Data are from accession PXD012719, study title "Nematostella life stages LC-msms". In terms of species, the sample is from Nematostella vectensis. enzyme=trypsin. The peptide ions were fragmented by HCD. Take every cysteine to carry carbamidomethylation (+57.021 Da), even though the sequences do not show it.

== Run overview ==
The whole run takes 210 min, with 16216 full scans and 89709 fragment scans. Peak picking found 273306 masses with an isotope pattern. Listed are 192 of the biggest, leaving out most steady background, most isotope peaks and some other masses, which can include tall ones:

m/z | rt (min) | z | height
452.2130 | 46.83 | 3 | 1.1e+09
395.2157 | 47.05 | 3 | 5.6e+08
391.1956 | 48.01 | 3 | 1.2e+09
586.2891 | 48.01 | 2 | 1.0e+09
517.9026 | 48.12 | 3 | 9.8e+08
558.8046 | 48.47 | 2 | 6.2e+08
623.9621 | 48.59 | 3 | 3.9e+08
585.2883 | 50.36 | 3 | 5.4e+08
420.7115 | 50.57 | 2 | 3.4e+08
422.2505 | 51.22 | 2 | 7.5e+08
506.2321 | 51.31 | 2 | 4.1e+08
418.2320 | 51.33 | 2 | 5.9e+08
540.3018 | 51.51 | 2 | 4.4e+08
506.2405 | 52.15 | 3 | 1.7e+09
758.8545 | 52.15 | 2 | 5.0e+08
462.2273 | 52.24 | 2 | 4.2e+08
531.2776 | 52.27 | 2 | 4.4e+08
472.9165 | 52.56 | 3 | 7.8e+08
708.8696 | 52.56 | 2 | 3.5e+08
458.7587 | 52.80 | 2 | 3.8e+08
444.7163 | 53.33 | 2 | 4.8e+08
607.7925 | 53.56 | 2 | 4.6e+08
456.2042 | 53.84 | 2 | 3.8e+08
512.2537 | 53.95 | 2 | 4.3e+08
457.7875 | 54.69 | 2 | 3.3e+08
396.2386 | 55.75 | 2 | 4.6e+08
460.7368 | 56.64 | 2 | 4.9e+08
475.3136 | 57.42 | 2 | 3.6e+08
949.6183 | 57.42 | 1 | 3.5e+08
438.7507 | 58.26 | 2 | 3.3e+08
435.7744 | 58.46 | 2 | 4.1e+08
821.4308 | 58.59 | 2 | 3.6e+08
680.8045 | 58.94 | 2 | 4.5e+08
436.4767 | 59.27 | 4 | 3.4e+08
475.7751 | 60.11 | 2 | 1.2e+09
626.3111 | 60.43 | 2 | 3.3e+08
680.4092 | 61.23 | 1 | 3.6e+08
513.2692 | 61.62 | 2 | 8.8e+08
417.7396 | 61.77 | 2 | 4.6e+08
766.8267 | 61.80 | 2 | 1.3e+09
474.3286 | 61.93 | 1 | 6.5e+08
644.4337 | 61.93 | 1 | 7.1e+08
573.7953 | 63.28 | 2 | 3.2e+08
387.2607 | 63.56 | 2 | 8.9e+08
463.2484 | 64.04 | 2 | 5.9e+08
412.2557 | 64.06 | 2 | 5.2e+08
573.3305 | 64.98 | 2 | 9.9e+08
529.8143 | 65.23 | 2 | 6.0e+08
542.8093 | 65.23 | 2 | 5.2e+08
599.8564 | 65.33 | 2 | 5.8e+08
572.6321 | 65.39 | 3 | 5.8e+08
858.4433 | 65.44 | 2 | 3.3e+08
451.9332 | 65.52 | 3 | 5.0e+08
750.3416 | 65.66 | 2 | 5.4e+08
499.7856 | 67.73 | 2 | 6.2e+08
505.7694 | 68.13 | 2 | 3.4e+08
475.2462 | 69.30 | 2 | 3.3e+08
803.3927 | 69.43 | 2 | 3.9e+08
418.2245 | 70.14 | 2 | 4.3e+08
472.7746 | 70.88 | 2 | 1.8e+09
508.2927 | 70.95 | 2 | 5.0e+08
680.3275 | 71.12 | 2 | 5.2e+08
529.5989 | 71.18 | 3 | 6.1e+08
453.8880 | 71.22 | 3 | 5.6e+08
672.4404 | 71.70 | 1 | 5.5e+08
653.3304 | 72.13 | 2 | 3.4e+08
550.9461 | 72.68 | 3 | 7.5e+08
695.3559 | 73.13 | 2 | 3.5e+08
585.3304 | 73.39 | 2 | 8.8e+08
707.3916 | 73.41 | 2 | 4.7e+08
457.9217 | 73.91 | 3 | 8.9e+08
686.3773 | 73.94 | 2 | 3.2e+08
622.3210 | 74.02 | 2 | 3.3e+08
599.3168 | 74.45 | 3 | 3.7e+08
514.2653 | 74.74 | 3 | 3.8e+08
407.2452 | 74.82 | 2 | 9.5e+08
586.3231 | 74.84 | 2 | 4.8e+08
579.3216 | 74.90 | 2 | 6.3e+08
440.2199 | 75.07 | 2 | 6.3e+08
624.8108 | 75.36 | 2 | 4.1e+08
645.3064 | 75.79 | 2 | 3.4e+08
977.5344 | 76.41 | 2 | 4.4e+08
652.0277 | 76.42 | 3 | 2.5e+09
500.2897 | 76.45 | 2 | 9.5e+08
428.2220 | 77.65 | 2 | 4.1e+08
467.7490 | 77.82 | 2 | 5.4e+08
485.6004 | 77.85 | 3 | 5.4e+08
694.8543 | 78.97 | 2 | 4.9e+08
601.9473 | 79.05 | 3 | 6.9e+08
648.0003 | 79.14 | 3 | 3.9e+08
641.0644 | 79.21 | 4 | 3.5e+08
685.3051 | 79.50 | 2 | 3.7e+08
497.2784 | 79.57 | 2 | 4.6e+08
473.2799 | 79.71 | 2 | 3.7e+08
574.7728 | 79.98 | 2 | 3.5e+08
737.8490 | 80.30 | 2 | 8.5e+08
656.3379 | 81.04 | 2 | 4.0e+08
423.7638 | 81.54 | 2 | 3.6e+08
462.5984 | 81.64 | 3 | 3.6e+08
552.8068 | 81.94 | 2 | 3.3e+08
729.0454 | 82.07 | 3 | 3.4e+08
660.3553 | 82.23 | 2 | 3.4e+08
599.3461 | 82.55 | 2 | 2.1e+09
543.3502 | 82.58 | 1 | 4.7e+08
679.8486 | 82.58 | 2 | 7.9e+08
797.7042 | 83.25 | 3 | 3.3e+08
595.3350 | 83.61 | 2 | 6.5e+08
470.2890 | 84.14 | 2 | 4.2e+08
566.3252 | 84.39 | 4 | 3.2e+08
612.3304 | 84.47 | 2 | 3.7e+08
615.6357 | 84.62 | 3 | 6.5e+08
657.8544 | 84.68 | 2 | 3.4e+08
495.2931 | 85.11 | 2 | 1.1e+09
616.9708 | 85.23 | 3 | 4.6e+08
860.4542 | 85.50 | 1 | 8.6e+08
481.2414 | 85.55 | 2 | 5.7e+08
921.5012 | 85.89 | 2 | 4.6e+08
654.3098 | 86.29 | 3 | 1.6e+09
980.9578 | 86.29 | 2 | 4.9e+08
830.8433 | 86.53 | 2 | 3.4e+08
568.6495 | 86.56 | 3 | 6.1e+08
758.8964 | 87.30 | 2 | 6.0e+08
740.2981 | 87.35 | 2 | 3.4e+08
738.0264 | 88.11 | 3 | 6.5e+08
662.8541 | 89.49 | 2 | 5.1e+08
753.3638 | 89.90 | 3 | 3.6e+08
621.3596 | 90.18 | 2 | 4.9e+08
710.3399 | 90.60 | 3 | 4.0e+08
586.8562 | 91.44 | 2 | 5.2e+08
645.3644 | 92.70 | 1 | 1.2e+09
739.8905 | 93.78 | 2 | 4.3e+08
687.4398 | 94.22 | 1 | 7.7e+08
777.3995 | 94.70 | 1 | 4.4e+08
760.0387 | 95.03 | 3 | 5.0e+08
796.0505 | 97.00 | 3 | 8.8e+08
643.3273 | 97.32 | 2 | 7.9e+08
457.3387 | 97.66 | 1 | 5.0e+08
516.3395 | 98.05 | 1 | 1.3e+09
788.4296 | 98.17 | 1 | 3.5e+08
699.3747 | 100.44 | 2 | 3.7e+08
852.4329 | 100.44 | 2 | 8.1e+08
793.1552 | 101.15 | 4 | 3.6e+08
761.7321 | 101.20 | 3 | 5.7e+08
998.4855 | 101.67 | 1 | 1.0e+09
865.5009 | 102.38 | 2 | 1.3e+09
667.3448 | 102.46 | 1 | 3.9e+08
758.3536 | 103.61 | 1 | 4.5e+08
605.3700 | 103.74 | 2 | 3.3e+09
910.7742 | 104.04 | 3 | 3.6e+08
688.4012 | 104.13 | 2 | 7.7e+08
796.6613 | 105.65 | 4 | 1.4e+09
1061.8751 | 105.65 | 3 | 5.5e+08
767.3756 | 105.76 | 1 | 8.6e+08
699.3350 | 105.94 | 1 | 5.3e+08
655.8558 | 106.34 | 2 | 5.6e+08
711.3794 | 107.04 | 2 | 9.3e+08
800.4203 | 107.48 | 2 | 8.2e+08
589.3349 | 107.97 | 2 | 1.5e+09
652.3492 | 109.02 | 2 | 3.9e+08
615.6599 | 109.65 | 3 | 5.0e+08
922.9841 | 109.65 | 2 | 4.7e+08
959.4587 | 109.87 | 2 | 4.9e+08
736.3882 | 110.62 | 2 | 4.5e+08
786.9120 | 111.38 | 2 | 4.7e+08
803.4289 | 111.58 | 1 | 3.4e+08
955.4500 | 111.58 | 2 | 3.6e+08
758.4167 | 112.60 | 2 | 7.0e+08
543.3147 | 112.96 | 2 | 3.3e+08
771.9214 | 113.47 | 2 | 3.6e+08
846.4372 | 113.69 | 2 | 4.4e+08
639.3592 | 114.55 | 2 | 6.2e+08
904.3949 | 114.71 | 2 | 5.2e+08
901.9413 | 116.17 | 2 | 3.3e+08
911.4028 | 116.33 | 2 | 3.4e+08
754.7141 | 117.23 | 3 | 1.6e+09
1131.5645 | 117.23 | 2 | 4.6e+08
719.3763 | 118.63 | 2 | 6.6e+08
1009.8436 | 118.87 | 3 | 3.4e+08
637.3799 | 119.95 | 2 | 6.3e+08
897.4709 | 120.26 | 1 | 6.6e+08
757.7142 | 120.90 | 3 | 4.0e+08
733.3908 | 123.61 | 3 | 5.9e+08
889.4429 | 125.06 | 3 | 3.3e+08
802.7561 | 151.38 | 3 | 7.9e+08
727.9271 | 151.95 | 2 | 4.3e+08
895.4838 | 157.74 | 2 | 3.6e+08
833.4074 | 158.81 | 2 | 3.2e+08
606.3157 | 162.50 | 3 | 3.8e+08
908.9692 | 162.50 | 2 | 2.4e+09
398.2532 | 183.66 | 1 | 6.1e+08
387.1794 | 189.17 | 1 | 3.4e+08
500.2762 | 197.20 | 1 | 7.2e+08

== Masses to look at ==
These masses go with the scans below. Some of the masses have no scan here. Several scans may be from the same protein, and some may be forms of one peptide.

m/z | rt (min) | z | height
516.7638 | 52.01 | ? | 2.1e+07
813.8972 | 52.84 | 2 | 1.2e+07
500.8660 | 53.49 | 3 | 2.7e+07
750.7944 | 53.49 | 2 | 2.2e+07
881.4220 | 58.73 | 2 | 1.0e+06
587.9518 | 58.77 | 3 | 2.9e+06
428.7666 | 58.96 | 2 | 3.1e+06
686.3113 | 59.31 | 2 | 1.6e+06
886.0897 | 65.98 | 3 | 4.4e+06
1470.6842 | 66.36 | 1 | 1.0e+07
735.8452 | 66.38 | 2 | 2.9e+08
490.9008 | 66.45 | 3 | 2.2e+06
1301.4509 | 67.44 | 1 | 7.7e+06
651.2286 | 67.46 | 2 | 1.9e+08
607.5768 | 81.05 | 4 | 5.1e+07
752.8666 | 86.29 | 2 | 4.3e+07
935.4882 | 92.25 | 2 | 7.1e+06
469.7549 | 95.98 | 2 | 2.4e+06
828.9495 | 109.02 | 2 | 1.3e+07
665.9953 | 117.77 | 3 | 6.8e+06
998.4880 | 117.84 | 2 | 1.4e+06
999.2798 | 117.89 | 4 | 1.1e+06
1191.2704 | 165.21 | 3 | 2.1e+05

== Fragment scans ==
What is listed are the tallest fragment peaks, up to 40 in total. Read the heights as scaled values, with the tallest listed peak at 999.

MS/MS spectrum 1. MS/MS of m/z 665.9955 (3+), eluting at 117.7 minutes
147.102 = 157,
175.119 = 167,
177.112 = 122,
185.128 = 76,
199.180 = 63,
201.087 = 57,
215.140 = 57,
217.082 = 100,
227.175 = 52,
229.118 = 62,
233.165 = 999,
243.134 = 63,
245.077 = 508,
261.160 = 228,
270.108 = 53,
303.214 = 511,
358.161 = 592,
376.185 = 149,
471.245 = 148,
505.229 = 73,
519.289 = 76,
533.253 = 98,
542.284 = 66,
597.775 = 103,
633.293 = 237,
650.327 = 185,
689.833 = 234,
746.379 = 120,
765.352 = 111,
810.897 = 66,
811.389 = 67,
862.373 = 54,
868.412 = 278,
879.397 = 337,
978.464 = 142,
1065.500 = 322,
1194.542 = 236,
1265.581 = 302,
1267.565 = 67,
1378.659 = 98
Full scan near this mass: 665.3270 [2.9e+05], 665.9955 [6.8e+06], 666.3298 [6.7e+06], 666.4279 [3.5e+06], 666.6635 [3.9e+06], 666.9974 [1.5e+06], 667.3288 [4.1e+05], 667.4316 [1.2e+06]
Fragment ions: [(175.12, "y1 +R"), (303.21, "y2 +K"), (519.29, "y4 +TD"), (650.33, "y5 +M"), (765.35, "y6 +D"), (879.40, "y7 +N"), (978.46, "y8 +V"), (1065.50, "y9 +S"), (533.25, "y9^2"), (1194.54, "y10 +E"), (597.78, "y10^2"), (1265.58, "y11 +A"), (633.29, "y11^2"), (1378.66, "y12 +L"), (689.83, "y12^2"), (746.38, "y13^2 +L"), (810.90, "y14^2 +E"), (868.41, "y15^2 +D"), (261.16, "b2 +FL"), (376.19, "b3 +D"), (505.23, "b4 +E"), (862.37, "y7-17"), (233.17, "a2"), (185.13, "int(LA)"), (199.18, "int(LL-28)"), (201.09, "int(AE)"), (215.14, "int(EL-28)"), (217.08, "int(ES)"), (227.18, "int(LL)"), (229.12, "int(LD)"), (243.13, "int(EL)"), (245.08, "int(DE)"), (358.16, "int(LDE)"), (471.25, "int(LDEL)")]
Candidate: FLDELLAESVNDMTDKR
Match confidence: 0.99
Source protein: Protein Class8-like (P0DQR8)

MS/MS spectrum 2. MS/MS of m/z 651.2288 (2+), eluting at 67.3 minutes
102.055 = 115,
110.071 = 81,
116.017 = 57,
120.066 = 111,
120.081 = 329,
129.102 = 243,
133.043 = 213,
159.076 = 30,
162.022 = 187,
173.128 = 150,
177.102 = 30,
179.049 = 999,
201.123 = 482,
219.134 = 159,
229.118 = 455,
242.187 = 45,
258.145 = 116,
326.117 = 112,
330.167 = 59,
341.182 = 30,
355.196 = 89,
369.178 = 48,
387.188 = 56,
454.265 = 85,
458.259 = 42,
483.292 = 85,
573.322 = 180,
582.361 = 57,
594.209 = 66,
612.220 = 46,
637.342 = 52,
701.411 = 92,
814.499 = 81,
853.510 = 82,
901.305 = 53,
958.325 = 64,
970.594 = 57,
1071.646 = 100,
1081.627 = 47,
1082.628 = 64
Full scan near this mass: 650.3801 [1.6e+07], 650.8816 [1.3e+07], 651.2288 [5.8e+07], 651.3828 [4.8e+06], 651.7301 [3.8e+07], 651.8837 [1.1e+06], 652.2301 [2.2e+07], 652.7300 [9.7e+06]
Fragment ions: [(179.05, "y1 +C"), (326.12, "y2 +F"), (612.22, "b5"), (594.21, "b5-18"), (901.31, "b7-18"), (958.33, "b8-18"), (102.06, "a1"), (110.07, "H immonium"), (120.08, "F immonium"), (133.04, "C(cam) immonium")]
Candidate: ENCAHFCGFC
Match confidence: 0.85
Source protein: Protein Class8-like (P0DQR8)

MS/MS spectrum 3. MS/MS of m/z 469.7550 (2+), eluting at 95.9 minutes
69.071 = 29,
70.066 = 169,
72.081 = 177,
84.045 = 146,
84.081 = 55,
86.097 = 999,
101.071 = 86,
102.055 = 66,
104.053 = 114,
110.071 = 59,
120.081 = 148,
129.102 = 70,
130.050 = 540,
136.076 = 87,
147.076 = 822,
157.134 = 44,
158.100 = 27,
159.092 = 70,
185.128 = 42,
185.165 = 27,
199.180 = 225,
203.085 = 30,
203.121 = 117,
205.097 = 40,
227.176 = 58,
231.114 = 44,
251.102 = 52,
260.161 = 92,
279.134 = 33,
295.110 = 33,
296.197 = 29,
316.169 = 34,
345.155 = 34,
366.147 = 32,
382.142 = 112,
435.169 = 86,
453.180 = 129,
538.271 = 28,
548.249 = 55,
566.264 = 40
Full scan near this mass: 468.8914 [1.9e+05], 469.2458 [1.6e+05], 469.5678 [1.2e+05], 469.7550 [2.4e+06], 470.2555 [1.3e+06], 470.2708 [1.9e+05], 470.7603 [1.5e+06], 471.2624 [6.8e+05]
Fragment ions: -
Candidate: no confident match

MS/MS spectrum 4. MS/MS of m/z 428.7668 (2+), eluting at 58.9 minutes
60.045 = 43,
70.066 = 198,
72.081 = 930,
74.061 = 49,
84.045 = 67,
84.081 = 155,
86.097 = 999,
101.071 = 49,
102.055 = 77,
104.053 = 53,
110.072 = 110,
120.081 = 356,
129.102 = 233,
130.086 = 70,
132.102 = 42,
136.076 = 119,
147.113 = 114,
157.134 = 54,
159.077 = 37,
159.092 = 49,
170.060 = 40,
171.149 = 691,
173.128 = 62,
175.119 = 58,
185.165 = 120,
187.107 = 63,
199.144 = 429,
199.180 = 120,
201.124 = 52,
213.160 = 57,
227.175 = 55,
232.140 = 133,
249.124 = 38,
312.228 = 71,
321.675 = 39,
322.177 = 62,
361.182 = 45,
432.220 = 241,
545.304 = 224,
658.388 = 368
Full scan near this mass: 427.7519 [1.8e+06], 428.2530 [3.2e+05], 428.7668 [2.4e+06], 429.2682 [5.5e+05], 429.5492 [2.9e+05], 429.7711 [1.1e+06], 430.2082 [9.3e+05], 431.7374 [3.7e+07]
Fragment ions: [(175.12, "y1 +R"), (232.14, "y2 +G"), (545.30, "y5 +ELA"), (658.39, "y6 +L"), (199.14, "b2 +VV"), (312.23, "b3 +L"), (171.15, "a2"), (185.17, "int(VL-28)"), (213.16, "int(VL)"), (72.08, "V immonium"), (84.05, "E-18 immonium"), (86.10, "L/I immonium"), (102.06, "E immonium")]
Candidate: VVLELAGR
Match confidence: 0.40
Source protein: DED domain-containing protein (NEMVEDRAFT_v1g218706, A7SWS8), if the peptide is right

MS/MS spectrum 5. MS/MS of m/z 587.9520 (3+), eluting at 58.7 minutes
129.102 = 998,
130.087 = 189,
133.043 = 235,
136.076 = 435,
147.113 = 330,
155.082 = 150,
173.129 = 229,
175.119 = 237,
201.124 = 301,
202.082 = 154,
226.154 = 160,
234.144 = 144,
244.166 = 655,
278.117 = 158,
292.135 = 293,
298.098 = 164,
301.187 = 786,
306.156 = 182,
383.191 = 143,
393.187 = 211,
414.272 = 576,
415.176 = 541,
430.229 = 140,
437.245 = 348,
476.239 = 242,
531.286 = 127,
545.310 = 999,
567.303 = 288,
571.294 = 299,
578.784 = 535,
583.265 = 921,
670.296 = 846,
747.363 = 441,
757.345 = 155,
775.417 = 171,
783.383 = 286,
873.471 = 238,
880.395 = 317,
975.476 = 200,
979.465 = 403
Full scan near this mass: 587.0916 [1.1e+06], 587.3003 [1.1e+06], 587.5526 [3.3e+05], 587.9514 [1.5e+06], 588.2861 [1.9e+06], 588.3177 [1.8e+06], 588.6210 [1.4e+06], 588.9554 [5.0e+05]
Fragment ions: [(278.12, "y2 +CV"), (415.18, "y3 +H"), (583.27, "y5 +PA"), (292.14, "y5^2"), (670.30, "y6 +S"), (783.38, "y7 +I"), (880.40, "b8"), (979.47, "b9 +V"), (383.19, "y7-18^2"), (306.16, "int(PAH)"), (393.19, "int(SPAH)"), (133.04, "C(cam) immonium"), (136.08, "Y immonium")]
Candidate: YKSNICGGVISPAHCV
Match confidence: 0.90
Source protein: Protein Class8-like (P0DQR8)

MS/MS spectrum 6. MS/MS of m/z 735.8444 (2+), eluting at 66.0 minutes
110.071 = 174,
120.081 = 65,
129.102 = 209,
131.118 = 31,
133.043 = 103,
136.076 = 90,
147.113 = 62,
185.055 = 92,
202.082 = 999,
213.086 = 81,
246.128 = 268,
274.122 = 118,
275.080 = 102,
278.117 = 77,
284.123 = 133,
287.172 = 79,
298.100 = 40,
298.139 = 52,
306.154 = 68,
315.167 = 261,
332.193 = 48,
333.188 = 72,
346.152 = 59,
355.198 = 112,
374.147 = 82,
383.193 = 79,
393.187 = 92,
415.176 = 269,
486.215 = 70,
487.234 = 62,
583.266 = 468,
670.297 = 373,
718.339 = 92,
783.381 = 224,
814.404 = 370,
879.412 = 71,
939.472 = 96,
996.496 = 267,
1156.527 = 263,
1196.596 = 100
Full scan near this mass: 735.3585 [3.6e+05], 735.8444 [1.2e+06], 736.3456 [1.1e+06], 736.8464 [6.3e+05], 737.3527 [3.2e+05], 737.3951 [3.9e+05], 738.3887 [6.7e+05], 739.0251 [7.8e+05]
Against scan 5, this peptide measures about 291.16 Da lighter. Recurring here: that scan's y2, y3, y5, y6 and y7.
Fragment ions: [(278.12, "y2 +CV"), (415.18, "y3 +H"), (486.22, "y4 +A"), (583.27, "y5 +P"), (670.30, "y6 +S"), (783.38, "y7 +I"), (939.47, "y9 +GV"), (996.50, "y10 +G"), (1156.53, "y11 +C"), (202.08, "b2 +SN"), (315.17, "b3 +I"), (383.19, "y7-18^2"), (185.06, "b2-17"), (298.14, "b3-17"), (287.17, "a3"), (246.13, "int(IC-28)"), (274.12, "int(IC)"), (275.08, "int(CGG)"), (306.15, "int(PAH)"), (374.15, "int(CGGV)"), (393.19, "int(SPAH)"), (110.07, "H immonium"), (133.04, "C(cam) immonium")]
Candidate: SNICGGVISPAHCV
Match confidence: 0.99
Source protein: Protein Class8-like (P0DQR8)

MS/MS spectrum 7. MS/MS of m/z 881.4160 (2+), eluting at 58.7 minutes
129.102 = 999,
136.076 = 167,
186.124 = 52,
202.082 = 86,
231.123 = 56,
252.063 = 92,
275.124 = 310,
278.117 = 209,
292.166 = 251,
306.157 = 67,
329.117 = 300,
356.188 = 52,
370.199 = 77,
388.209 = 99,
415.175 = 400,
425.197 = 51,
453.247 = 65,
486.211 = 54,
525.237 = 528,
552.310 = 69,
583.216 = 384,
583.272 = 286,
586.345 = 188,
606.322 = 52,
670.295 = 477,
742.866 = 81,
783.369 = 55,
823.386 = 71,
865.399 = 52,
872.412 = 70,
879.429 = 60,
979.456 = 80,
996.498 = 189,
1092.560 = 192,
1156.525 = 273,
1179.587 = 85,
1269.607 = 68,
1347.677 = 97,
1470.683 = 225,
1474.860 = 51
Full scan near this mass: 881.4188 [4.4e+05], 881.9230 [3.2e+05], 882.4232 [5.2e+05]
The same neutral mass as scan 5, at another charge and at about the same time. The peaks in common include that scan's b9, y2, y3, y5, y6 and y7.
Fragment ions: [(278.12, "y2 +CV"), (415.18, "y3 +H"), (486.21, "y4 +A"), (583.27, "y5 +P"), (670.30, "y6 +S"), (783.37, "y7 +I"), (996.50, "y10 +GGV"), (1156.53, "y11 +C"), (1269.61, "y12 +I"), (1470.68, "y14 +SN"), (292.17, "b2 +YK"), (606.32, "b5 +SNI"), (823.39, "b7 +CG"), (979.46, "b9 +GV"), (1092.56, "b10 +I"), (1179.59, "b11 +S"), (1347.68, "b13 +PA"), (742.87, "b14^2 +H"), (872.41, "precursor-18^2"), (202.08, "int(SN)"), (306.16, "int(PAH)"), (136.08, "Y immonium")]
Candidate: YKSNICGGVISPAHCV
Match confidence: 0.90
Source protein: Protein Class8-like (P0DQR8)

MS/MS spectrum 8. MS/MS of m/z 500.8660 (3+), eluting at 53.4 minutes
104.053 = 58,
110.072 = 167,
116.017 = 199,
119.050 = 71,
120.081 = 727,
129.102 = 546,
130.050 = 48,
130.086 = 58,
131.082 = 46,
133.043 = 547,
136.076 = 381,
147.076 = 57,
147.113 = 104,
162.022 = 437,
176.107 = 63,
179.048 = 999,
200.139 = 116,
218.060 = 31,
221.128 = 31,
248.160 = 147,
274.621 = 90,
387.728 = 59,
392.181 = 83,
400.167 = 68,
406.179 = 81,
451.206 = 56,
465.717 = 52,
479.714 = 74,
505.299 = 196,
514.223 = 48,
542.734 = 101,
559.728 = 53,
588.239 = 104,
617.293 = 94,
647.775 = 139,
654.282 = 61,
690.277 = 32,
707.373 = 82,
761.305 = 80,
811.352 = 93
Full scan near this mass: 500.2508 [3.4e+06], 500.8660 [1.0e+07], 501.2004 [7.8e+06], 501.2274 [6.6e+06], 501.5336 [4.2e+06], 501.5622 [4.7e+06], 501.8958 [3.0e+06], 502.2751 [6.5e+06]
Fragment ions: [(179.05, "y1 +C"), (200.14, "b2 +AK"), (811.35, "b7"), (406.18, "b7^2"), (479.71, "b8^2 +F"), (559.73, "b9^2 +C"), (588.24, "b10^2 +G"), (110.07, "H immonium"), (120.08, "F immonium"), (133.04, "C(cam) immonium")]
Candidate: AKENCAHFCGFC
Match confidence: 0.99
Source protein: Protein Class8-like (P0DQR8)

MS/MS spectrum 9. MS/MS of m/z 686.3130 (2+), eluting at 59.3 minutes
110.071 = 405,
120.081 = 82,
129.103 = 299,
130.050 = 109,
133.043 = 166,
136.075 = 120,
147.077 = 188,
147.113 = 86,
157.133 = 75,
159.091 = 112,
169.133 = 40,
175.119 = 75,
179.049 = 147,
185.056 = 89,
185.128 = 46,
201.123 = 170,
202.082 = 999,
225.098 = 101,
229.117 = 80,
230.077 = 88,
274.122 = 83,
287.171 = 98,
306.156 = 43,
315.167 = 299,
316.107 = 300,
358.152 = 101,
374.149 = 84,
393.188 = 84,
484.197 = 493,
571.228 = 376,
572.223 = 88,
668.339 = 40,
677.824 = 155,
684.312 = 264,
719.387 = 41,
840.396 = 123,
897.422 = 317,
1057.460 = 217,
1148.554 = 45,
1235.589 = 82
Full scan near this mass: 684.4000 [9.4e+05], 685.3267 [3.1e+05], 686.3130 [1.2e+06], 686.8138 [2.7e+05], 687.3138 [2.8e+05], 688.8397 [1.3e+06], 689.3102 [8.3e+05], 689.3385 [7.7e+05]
Against scan 6, this peptide measures about 99.06 Da lighter. Shared peaks include scan 6's b2 and b3. Shifted by that mass: scan 6's y2 to 179.05 (y1 here), y3 to 316.11 (y2 here), y5 to 484.20 (y4 here), y6 to 571.23 (y5 here), y7 to 684.31 (y6 here).
Fragment ions: [(179.05, "y1 +C"), (316.11, "y2 +H"), (484.20, "y4 +PA"), (571.23, "y5 +S"), (684.31, "y6 +I"), (840.40, "y8 +GV"), (897.42, "y9 +G"), (1057.46, "y10 +C"), (202.08, "b2 +SN"), (315.17, "b3 +I"), (185.06, "b2-17"), (287.17, "a3"), (201.12, "int(IS)"), (274.12, "int(IC)"), (306.16, "int(PAH)"), (374.15, "int(CGGV)"), (393.19, "int(SPAH)"), (110.07, "H immonium"), (133.04, "C(cam) immonium")]
Candidate: SNICGGVISPAHC
Match confidence: 0.99
Source protein: Protein Class8-like (P0DQR8)

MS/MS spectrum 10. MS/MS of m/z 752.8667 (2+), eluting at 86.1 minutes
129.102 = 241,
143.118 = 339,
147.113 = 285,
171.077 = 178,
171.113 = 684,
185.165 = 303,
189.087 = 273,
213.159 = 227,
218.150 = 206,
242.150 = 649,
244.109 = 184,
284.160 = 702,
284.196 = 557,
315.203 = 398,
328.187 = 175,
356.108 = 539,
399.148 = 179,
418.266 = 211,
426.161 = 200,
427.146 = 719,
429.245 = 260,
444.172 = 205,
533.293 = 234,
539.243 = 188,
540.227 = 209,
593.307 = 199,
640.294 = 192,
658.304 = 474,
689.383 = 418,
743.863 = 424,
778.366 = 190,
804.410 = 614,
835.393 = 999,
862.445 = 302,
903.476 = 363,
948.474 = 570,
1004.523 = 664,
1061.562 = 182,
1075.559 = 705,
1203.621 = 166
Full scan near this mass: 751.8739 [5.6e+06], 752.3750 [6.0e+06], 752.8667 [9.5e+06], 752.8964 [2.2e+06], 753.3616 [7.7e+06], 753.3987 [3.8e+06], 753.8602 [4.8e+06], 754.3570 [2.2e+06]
Fragment ions: [(147.11, "y1 +K"), (218.15, "y2 +A"), (315.20, "y3 +P"), (429.25, "y4 +N"), (778.37, "y7 +SFD"), (835.39, "y8 +G"), (948.47, "y9 +L"), (1061.56, "y10 +L"), (444.17, "b4"), (129.10, "y1-18"), (356.11, "b3-17"), (426.16, "b4-18"), (427.15, "b4-17"), (539.24, "b5-18"), (540.23, "b5-17"), (743.86, "precursor-18^2"), (284.20, "int(LLG)")]
Candidate: QEDALLGSFDNPAK
Match confidence: 0.75

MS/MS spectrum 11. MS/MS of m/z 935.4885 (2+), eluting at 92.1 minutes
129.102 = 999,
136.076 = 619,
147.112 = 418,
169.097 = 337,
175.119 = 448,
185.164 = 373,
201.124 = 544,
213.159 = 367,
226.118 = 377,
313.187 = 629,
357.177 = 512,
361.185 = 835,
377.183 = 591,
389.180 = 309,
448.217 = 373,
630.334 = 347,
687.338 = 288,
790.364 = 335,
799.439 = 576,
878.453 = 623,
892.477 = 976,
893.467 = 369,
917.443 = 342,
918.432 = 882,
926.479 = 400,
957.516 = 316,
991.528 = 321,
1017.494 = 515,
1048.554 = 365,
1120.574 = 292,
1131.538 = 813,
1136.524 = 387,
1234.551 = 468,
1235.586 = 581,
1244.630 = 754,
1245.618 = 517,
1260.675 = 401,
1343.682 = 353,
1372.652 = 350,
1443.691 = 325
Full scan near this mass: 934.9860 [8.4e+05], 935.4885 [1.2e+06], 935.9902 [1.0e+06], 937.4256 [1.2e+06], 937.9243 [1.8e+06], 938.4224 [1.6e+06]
Fragment ions: [(175.12, "y1 +R"), (361.19, "y3 +EG"), (790.36, "y7"), (918.43, "y8 +Q"), (1017.49, "y9 +V"), (1131.54, "y10 +N"), (1244.63, "y11 +L"), (1343.68, "y12 +V"), (213.16, "b2 +LV"), (185.16, "a2"), (926.48, "precursor-18^2"), (357.18, "int(QEV)")]
Candidate: LVGQEVLNVQNSLDEGR
Match confidence: 0.99
Source protein: Heparanase (NEMVEDRAFT_v1g242049, A7S0R9)

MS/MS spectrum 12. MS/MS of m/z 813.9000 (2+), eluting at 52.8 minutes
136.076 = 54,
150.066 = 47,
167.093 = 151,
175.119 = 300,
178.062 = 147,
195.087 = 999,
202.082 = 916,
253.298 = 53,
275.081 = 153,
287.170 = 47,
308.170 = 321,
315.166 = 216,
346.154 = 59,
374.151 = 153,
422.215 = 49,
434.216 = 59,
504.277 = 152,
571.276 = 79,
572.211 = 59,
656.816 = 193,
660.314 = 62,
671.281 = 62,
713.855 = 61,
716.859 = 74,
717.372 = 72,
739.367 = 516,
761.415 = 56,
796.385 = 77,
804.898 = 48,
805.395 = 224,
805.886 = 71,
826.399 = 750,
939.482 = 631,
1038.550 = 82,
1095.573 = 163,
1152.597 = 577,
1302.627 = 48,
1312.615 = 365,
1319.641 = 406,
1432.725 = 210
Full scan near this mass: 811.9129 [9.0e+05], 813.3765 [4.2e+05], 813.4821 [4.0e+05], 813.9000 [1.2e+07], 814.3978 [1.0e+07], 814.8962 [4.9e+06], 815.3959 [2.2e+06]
Relative to scan 6, this peptide measures about 156.11 Da heavier. The peaks in common include that scan's b2 and b3. Shifted by that mass: that scan's y2 to 434.22 (y3 here), y3 to 571.28 (y4 here), y5 to 739.37 (y6 here), y6 to 826.40 (y7 here), y7 to 939.48 (y8 here).
Fragment ions: [(175.12, "y1 +R"), (434.22, "y3 +CV"), (571.28, "y4 +H"), (739.37, "y6 +PA"), (826.40, "y7 +S"), (939.48, "y8 +I"), (1038.55, "y9 +V"), (1095.57, "y10 +G"), (1152.60, "y11 +G"), (1312.62, "y12 +C"), (656.82, "y12^2"), (202.08, "b2 +SN"), (315.17, "b3 +I"), (572.21, "b6-17"), (671.28, "b7-17"), (287.17, "a3"), (275.08, "int(CGG)"), (374.15, "int(CGGV)")]
Candidate: SNICGGVISPAHCVR
Match confidence: 0.99
Source protein: Protein Class8-like (P0DQR8)

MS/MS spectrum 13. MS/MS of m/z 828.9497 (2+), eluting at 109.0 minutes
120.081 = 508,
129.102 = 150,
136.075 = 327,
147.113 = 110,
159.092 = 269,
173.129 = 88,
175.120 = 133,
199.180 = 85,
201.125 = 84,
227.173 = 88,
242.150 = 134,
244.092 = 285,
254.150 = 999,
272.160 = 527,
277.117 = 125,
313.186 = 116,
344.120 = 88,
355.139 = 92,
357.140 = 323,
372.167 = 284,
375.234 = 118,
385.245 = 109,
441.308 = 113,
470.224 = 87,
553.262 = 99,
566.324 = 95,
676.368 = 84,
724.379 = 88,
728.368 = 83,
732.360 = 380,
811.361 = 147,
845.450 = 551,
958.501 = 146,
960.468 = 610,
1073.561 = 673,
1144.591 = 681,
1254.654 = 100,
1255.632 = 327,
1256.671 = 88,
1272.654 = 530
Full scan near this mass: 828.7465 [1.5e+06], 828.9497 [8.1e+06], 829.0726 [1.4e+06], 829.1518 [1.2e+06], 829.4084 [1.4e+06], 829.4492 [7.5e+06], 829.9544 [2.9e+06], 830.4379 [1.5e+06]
Fragment ions: [(175.12, "y1 +R"), (375.23, "y3 +SL"), (732.36, "y6 +NNE"), (845.45, "y7 +L"), (960.47, "y8 +D"), (1073.56, "y9 +L"), (1144.59, "y10 +A"), (1272.65, "y11 +Q"), (272.16, "b3 +ASL"), (385.25, "b4 +I"), (1254.65, "y11-18"), (1255.63, "y11-17"), (254.15, "b3-18"), (566.32, "b6-18"), (199.18, "int(LI-28)"), (227.17, "int(LI)"), (242.15, "int(IQ)"), (244.09, "int(NE)"), (313.19, "int(IQA)")]
Candidate: ASLIQALDLNNESLR
Match confidence: 0.99
Source protein: RRM domain-containing protein (NEMVEDRAFT_v1g238031, A7RG78)

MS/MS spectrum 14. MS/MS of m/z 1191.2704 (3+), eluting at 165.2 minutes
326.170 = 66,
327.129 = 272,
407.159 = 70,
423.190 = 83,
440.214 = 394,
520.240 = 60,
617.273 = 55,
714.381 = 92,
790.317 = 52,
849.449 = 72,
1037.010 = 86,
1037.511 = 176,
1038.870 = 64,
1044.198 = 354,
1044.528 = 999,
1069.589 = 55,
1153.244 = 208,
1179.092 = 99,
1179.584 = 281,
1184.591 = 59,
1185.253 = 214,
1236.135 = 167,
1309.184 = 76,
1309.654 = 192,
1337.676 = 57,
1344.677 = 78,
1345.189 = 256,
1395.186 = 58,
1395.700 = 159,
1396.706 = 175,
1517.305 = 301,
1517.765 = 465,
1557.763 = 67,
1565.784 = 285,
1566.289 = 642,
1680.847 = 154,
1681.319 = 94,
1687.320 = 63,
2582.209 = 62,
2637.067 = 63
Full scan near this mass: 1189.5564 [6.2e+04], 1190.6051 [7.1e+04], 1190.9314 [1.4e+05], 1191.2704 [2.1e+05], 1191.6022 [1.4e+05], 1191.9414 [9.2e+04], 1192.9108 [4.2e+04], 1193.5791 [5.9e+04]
Fragment ions: [(714.38, "y6"), (1069.59, "y9 +ILE"), (849.45, "y14^2"), (1037.01, "y17^2 +PYD"), (1179.58, "y20^2 +GN[+0.9840]L"), (1236.14, "y21^2 +L"), (1309.65, "y22^2 +F"), (1345.19, "y23^2 +A"), (1395.70, "y24^2 +T"), (1517.77, "y26^2 +PF"), (1566.29, "y27^2 +P"), (1680.85, "y29^2 +DN"), (326.17, "b3 +IPD"), (440.21, "b4 +N"), (1557.76, "y27-17^2"), (423.19, "b4-17"), (520.24, "b5-17"), (1185.25, "precursor-17^3"), (327.13, "int(PDN)"), (1037.51, "y17^2 isotope")]
Candidate: IPDNPPFTAFLGN[+0.9840]LPYDVEREDILEFFSSVK as its M+1 isotope
Match confidence: 0.90
Source protein: RRM domain-containing protein (NEMVEDRAFT_v1g238031, A7RG78)

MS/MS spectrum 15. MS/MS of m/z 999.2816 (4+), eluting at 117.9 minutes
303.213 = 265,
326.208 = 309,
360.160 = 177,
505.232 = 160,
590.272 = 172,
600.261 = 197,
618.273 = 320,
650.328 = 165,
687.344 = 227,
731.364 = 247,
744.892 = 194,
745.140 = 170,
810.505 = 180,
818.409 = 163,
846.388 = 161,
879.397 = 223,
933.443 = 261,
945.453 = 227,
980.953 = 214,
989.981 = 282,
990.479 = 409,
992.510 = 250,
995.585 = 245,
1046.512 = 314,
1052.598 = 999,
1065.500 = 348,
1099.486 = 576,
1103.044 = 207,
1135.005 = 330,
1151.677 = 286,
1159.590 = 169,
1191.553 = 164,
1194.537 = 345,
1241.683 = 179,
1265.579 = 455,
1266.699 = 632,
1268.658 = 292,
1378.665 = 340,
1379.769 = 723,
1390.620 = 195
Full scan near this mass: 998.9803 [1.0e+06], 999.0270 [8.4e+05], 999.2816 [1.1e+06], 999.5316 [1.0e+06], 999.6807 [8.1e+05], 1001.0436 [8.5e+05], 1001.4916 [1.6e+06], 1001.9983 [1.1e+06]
Fragment ions: [(303.21, "y2 +KR"), (650.33, "y5 +MTD"), (879.40, "y7 +ND"), (1065.50, "y9 +SV"), (1194.54, "y10 +E"), (1265.58, "y11 +A"), (1378.67, "y12 +L"), (989.98, "y17-17^2"), (1241.68, "b23-18^2"), (505.23, "int(FLDE)"), (990.48, "y17-17^2 isotope")]
Candidate: MRTLVVLLIGAVLLCSANAFLDELLAESVNDMTDKR as its M+3 isotope
Match confidence: 0.30
Runners-up: MRTLVVLLIGAVLLCSAN[+0.9840]AFLDELLAESVNDMTDKR as its M+2 isotope - 0.25
Source protein: Protein Class8-like (P0DQR8), if the peptide is right

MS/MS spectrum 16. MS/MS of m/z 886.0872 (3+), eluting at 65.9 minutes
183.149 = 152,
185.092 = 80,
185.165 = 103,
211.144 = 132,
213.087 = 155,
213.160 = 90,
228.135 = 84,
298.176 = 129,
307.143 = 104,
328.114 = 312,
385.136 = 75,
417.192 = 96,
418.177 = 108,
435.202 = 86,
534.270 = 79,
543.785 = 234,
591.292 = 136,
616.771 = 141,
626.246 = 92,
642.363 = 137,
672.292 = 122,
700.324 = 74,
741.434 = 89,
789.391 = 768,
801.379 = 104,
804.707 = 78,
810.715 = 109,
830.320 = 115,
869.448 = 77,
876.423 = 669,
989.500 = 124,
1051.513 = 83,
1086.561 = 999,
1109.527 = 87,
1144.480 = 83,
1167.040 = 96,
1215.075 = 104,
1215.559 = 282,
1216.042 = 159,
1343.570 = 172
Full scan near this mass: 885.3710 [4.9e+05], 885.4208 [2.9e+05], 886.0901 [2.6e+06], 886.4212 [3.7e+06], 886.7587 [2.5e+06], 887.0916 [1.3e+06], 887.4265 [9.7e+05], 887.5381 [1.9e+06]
Fragment ions: [(307.14, "y2 +CK"), (435.20, "y3 +Q"), (534.27, "y4 +V"), (591.29, "y5 +G"), (789.39, "y7 +PT"), (876.42, "y8 +S"), (989.50, "y9 +L"), (1086.56, "y10 +P"), (543.79, "y10^2"), (1051.51, "y21^2"), (1215.08, "y24^2 +PDD"), (228.14, "b3 +GGL"), (417.19, "y3-18"), (418.18, "y3-17"), (1167.04, "b25-17^2"), (183.15, "int(LP-28)"), (185.09, "int(SP)"), (211.14, "int(LP)"), (213.09, "int(PD)"), (298.18, "int(PLS)"), (328.11, "int(PDD)"), (385.14, "int(PDDG)")]
Candidate: GGLPDDGSATADKADAQPLSPTGVQCK
Match confidence: 0.90
Source protein: RRM domain-containing protein (NEMVEDRAFT_v1g238031, A7RG78)

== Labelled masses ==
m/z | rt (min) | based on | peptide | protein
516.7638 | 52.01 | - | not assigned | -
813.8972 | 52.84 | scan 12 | SNICGGVISPAHCVR | Protein Class8-like (P0DQR8)
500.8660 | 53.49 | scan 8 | AKENCAHFCGFC | Protein Class8-like (P0DQR8)
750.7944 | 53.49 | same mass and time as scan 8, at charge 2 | AKENCAHFCGFC | Protein Class8-like (P0DQR8)
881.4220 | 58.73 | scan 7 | YKSNICGGVISPAHCV | Protein Class8-like (P0DQR8)
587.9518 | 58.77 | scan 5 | YKSNICGGVISPAHCV | Protein Class8-like (P0DQR8)
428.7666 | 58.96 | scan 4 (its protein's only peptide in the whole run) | VVLELAGR (only a guess) | DED domain-containing protein (A7SWS8), if the peptide is right (rests on one peptide)
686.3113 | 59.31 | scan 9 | SNICGGVISPAHC | Protein Class8-like (P0DQR8)
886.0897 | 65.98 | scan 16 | GGLPDDGSATADKADAQPLSPTGVQCK | RRM domain-containing protein (A7RG78)
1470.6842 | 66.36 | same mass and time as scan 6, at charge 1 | SNICGGVISPAHCV | Protein Class8-like (P0DQR8)
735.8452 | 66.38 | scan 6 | SNICGGVISPAHCV | Protein Class8-like (P0DQR8)
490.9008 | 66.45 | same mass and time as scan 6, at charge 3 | SNICGGVISPAHCV | Protein Class8-like (P0DQR8)
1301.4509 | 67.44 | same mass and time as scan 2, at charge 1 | ENCAHFCGFC | Protein Class8-like (P0DQR8)
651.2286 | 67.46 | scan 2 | ENCAHFCGFC | Protein Class8-like (P0DQR8)
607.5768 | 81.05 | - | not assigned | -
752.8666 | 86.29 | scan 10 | QEDALLGSFDNPAK (uncertain) | -
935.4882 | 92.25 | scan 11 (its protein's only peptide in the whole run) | LVGQEVLNVQNSLDEGR | Heparanase (A7S0R9) (rests on one peptide)
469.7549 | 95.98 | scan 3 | not assigned | -
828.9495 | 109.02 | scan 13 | ASLIQALDLNNESLR | RRM domain-containing protein (A7RG78)
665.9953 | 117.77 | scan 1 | FLDELLAESVNDMTDKR | Protein Class8-like (P0DQR8)
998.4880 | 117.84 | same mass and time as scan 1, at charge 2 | FLDELLAESVNDMTDKR | Protein Class8-like (P0DQR8)
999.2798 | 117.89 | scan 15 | MRTLVVLLIGAVLLCSANAFLDELLAESVNDMTDKR as its M+3 isotope (only a guess) | Protein Class8-like (P0DQR8), if the peptide is right
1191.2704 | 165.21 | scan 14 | IPDNPPFTAFLGN[+0.9840]LPYDVEREDILEFFSSVK as its M+1 isotope | RRM domain-containing protein (A7RG78)

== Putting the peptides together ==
- Scans 1, 2, 5, 6, 7, 8, 9 and 12: 7 peptides of Protein Class8-like (P0DQR8). These scans cover residues 20-36, 42-58 and 67-78 of its 78 residues. Scan 15 may belong here too.
- Scans 13, 14 and 16: 3 peptides of RRM domain-containing protein (NEMVEDRAFT_v1g238031, A7RG78). These scans cover residues 97-127, 154-168 and 555-581 of its 687 residues.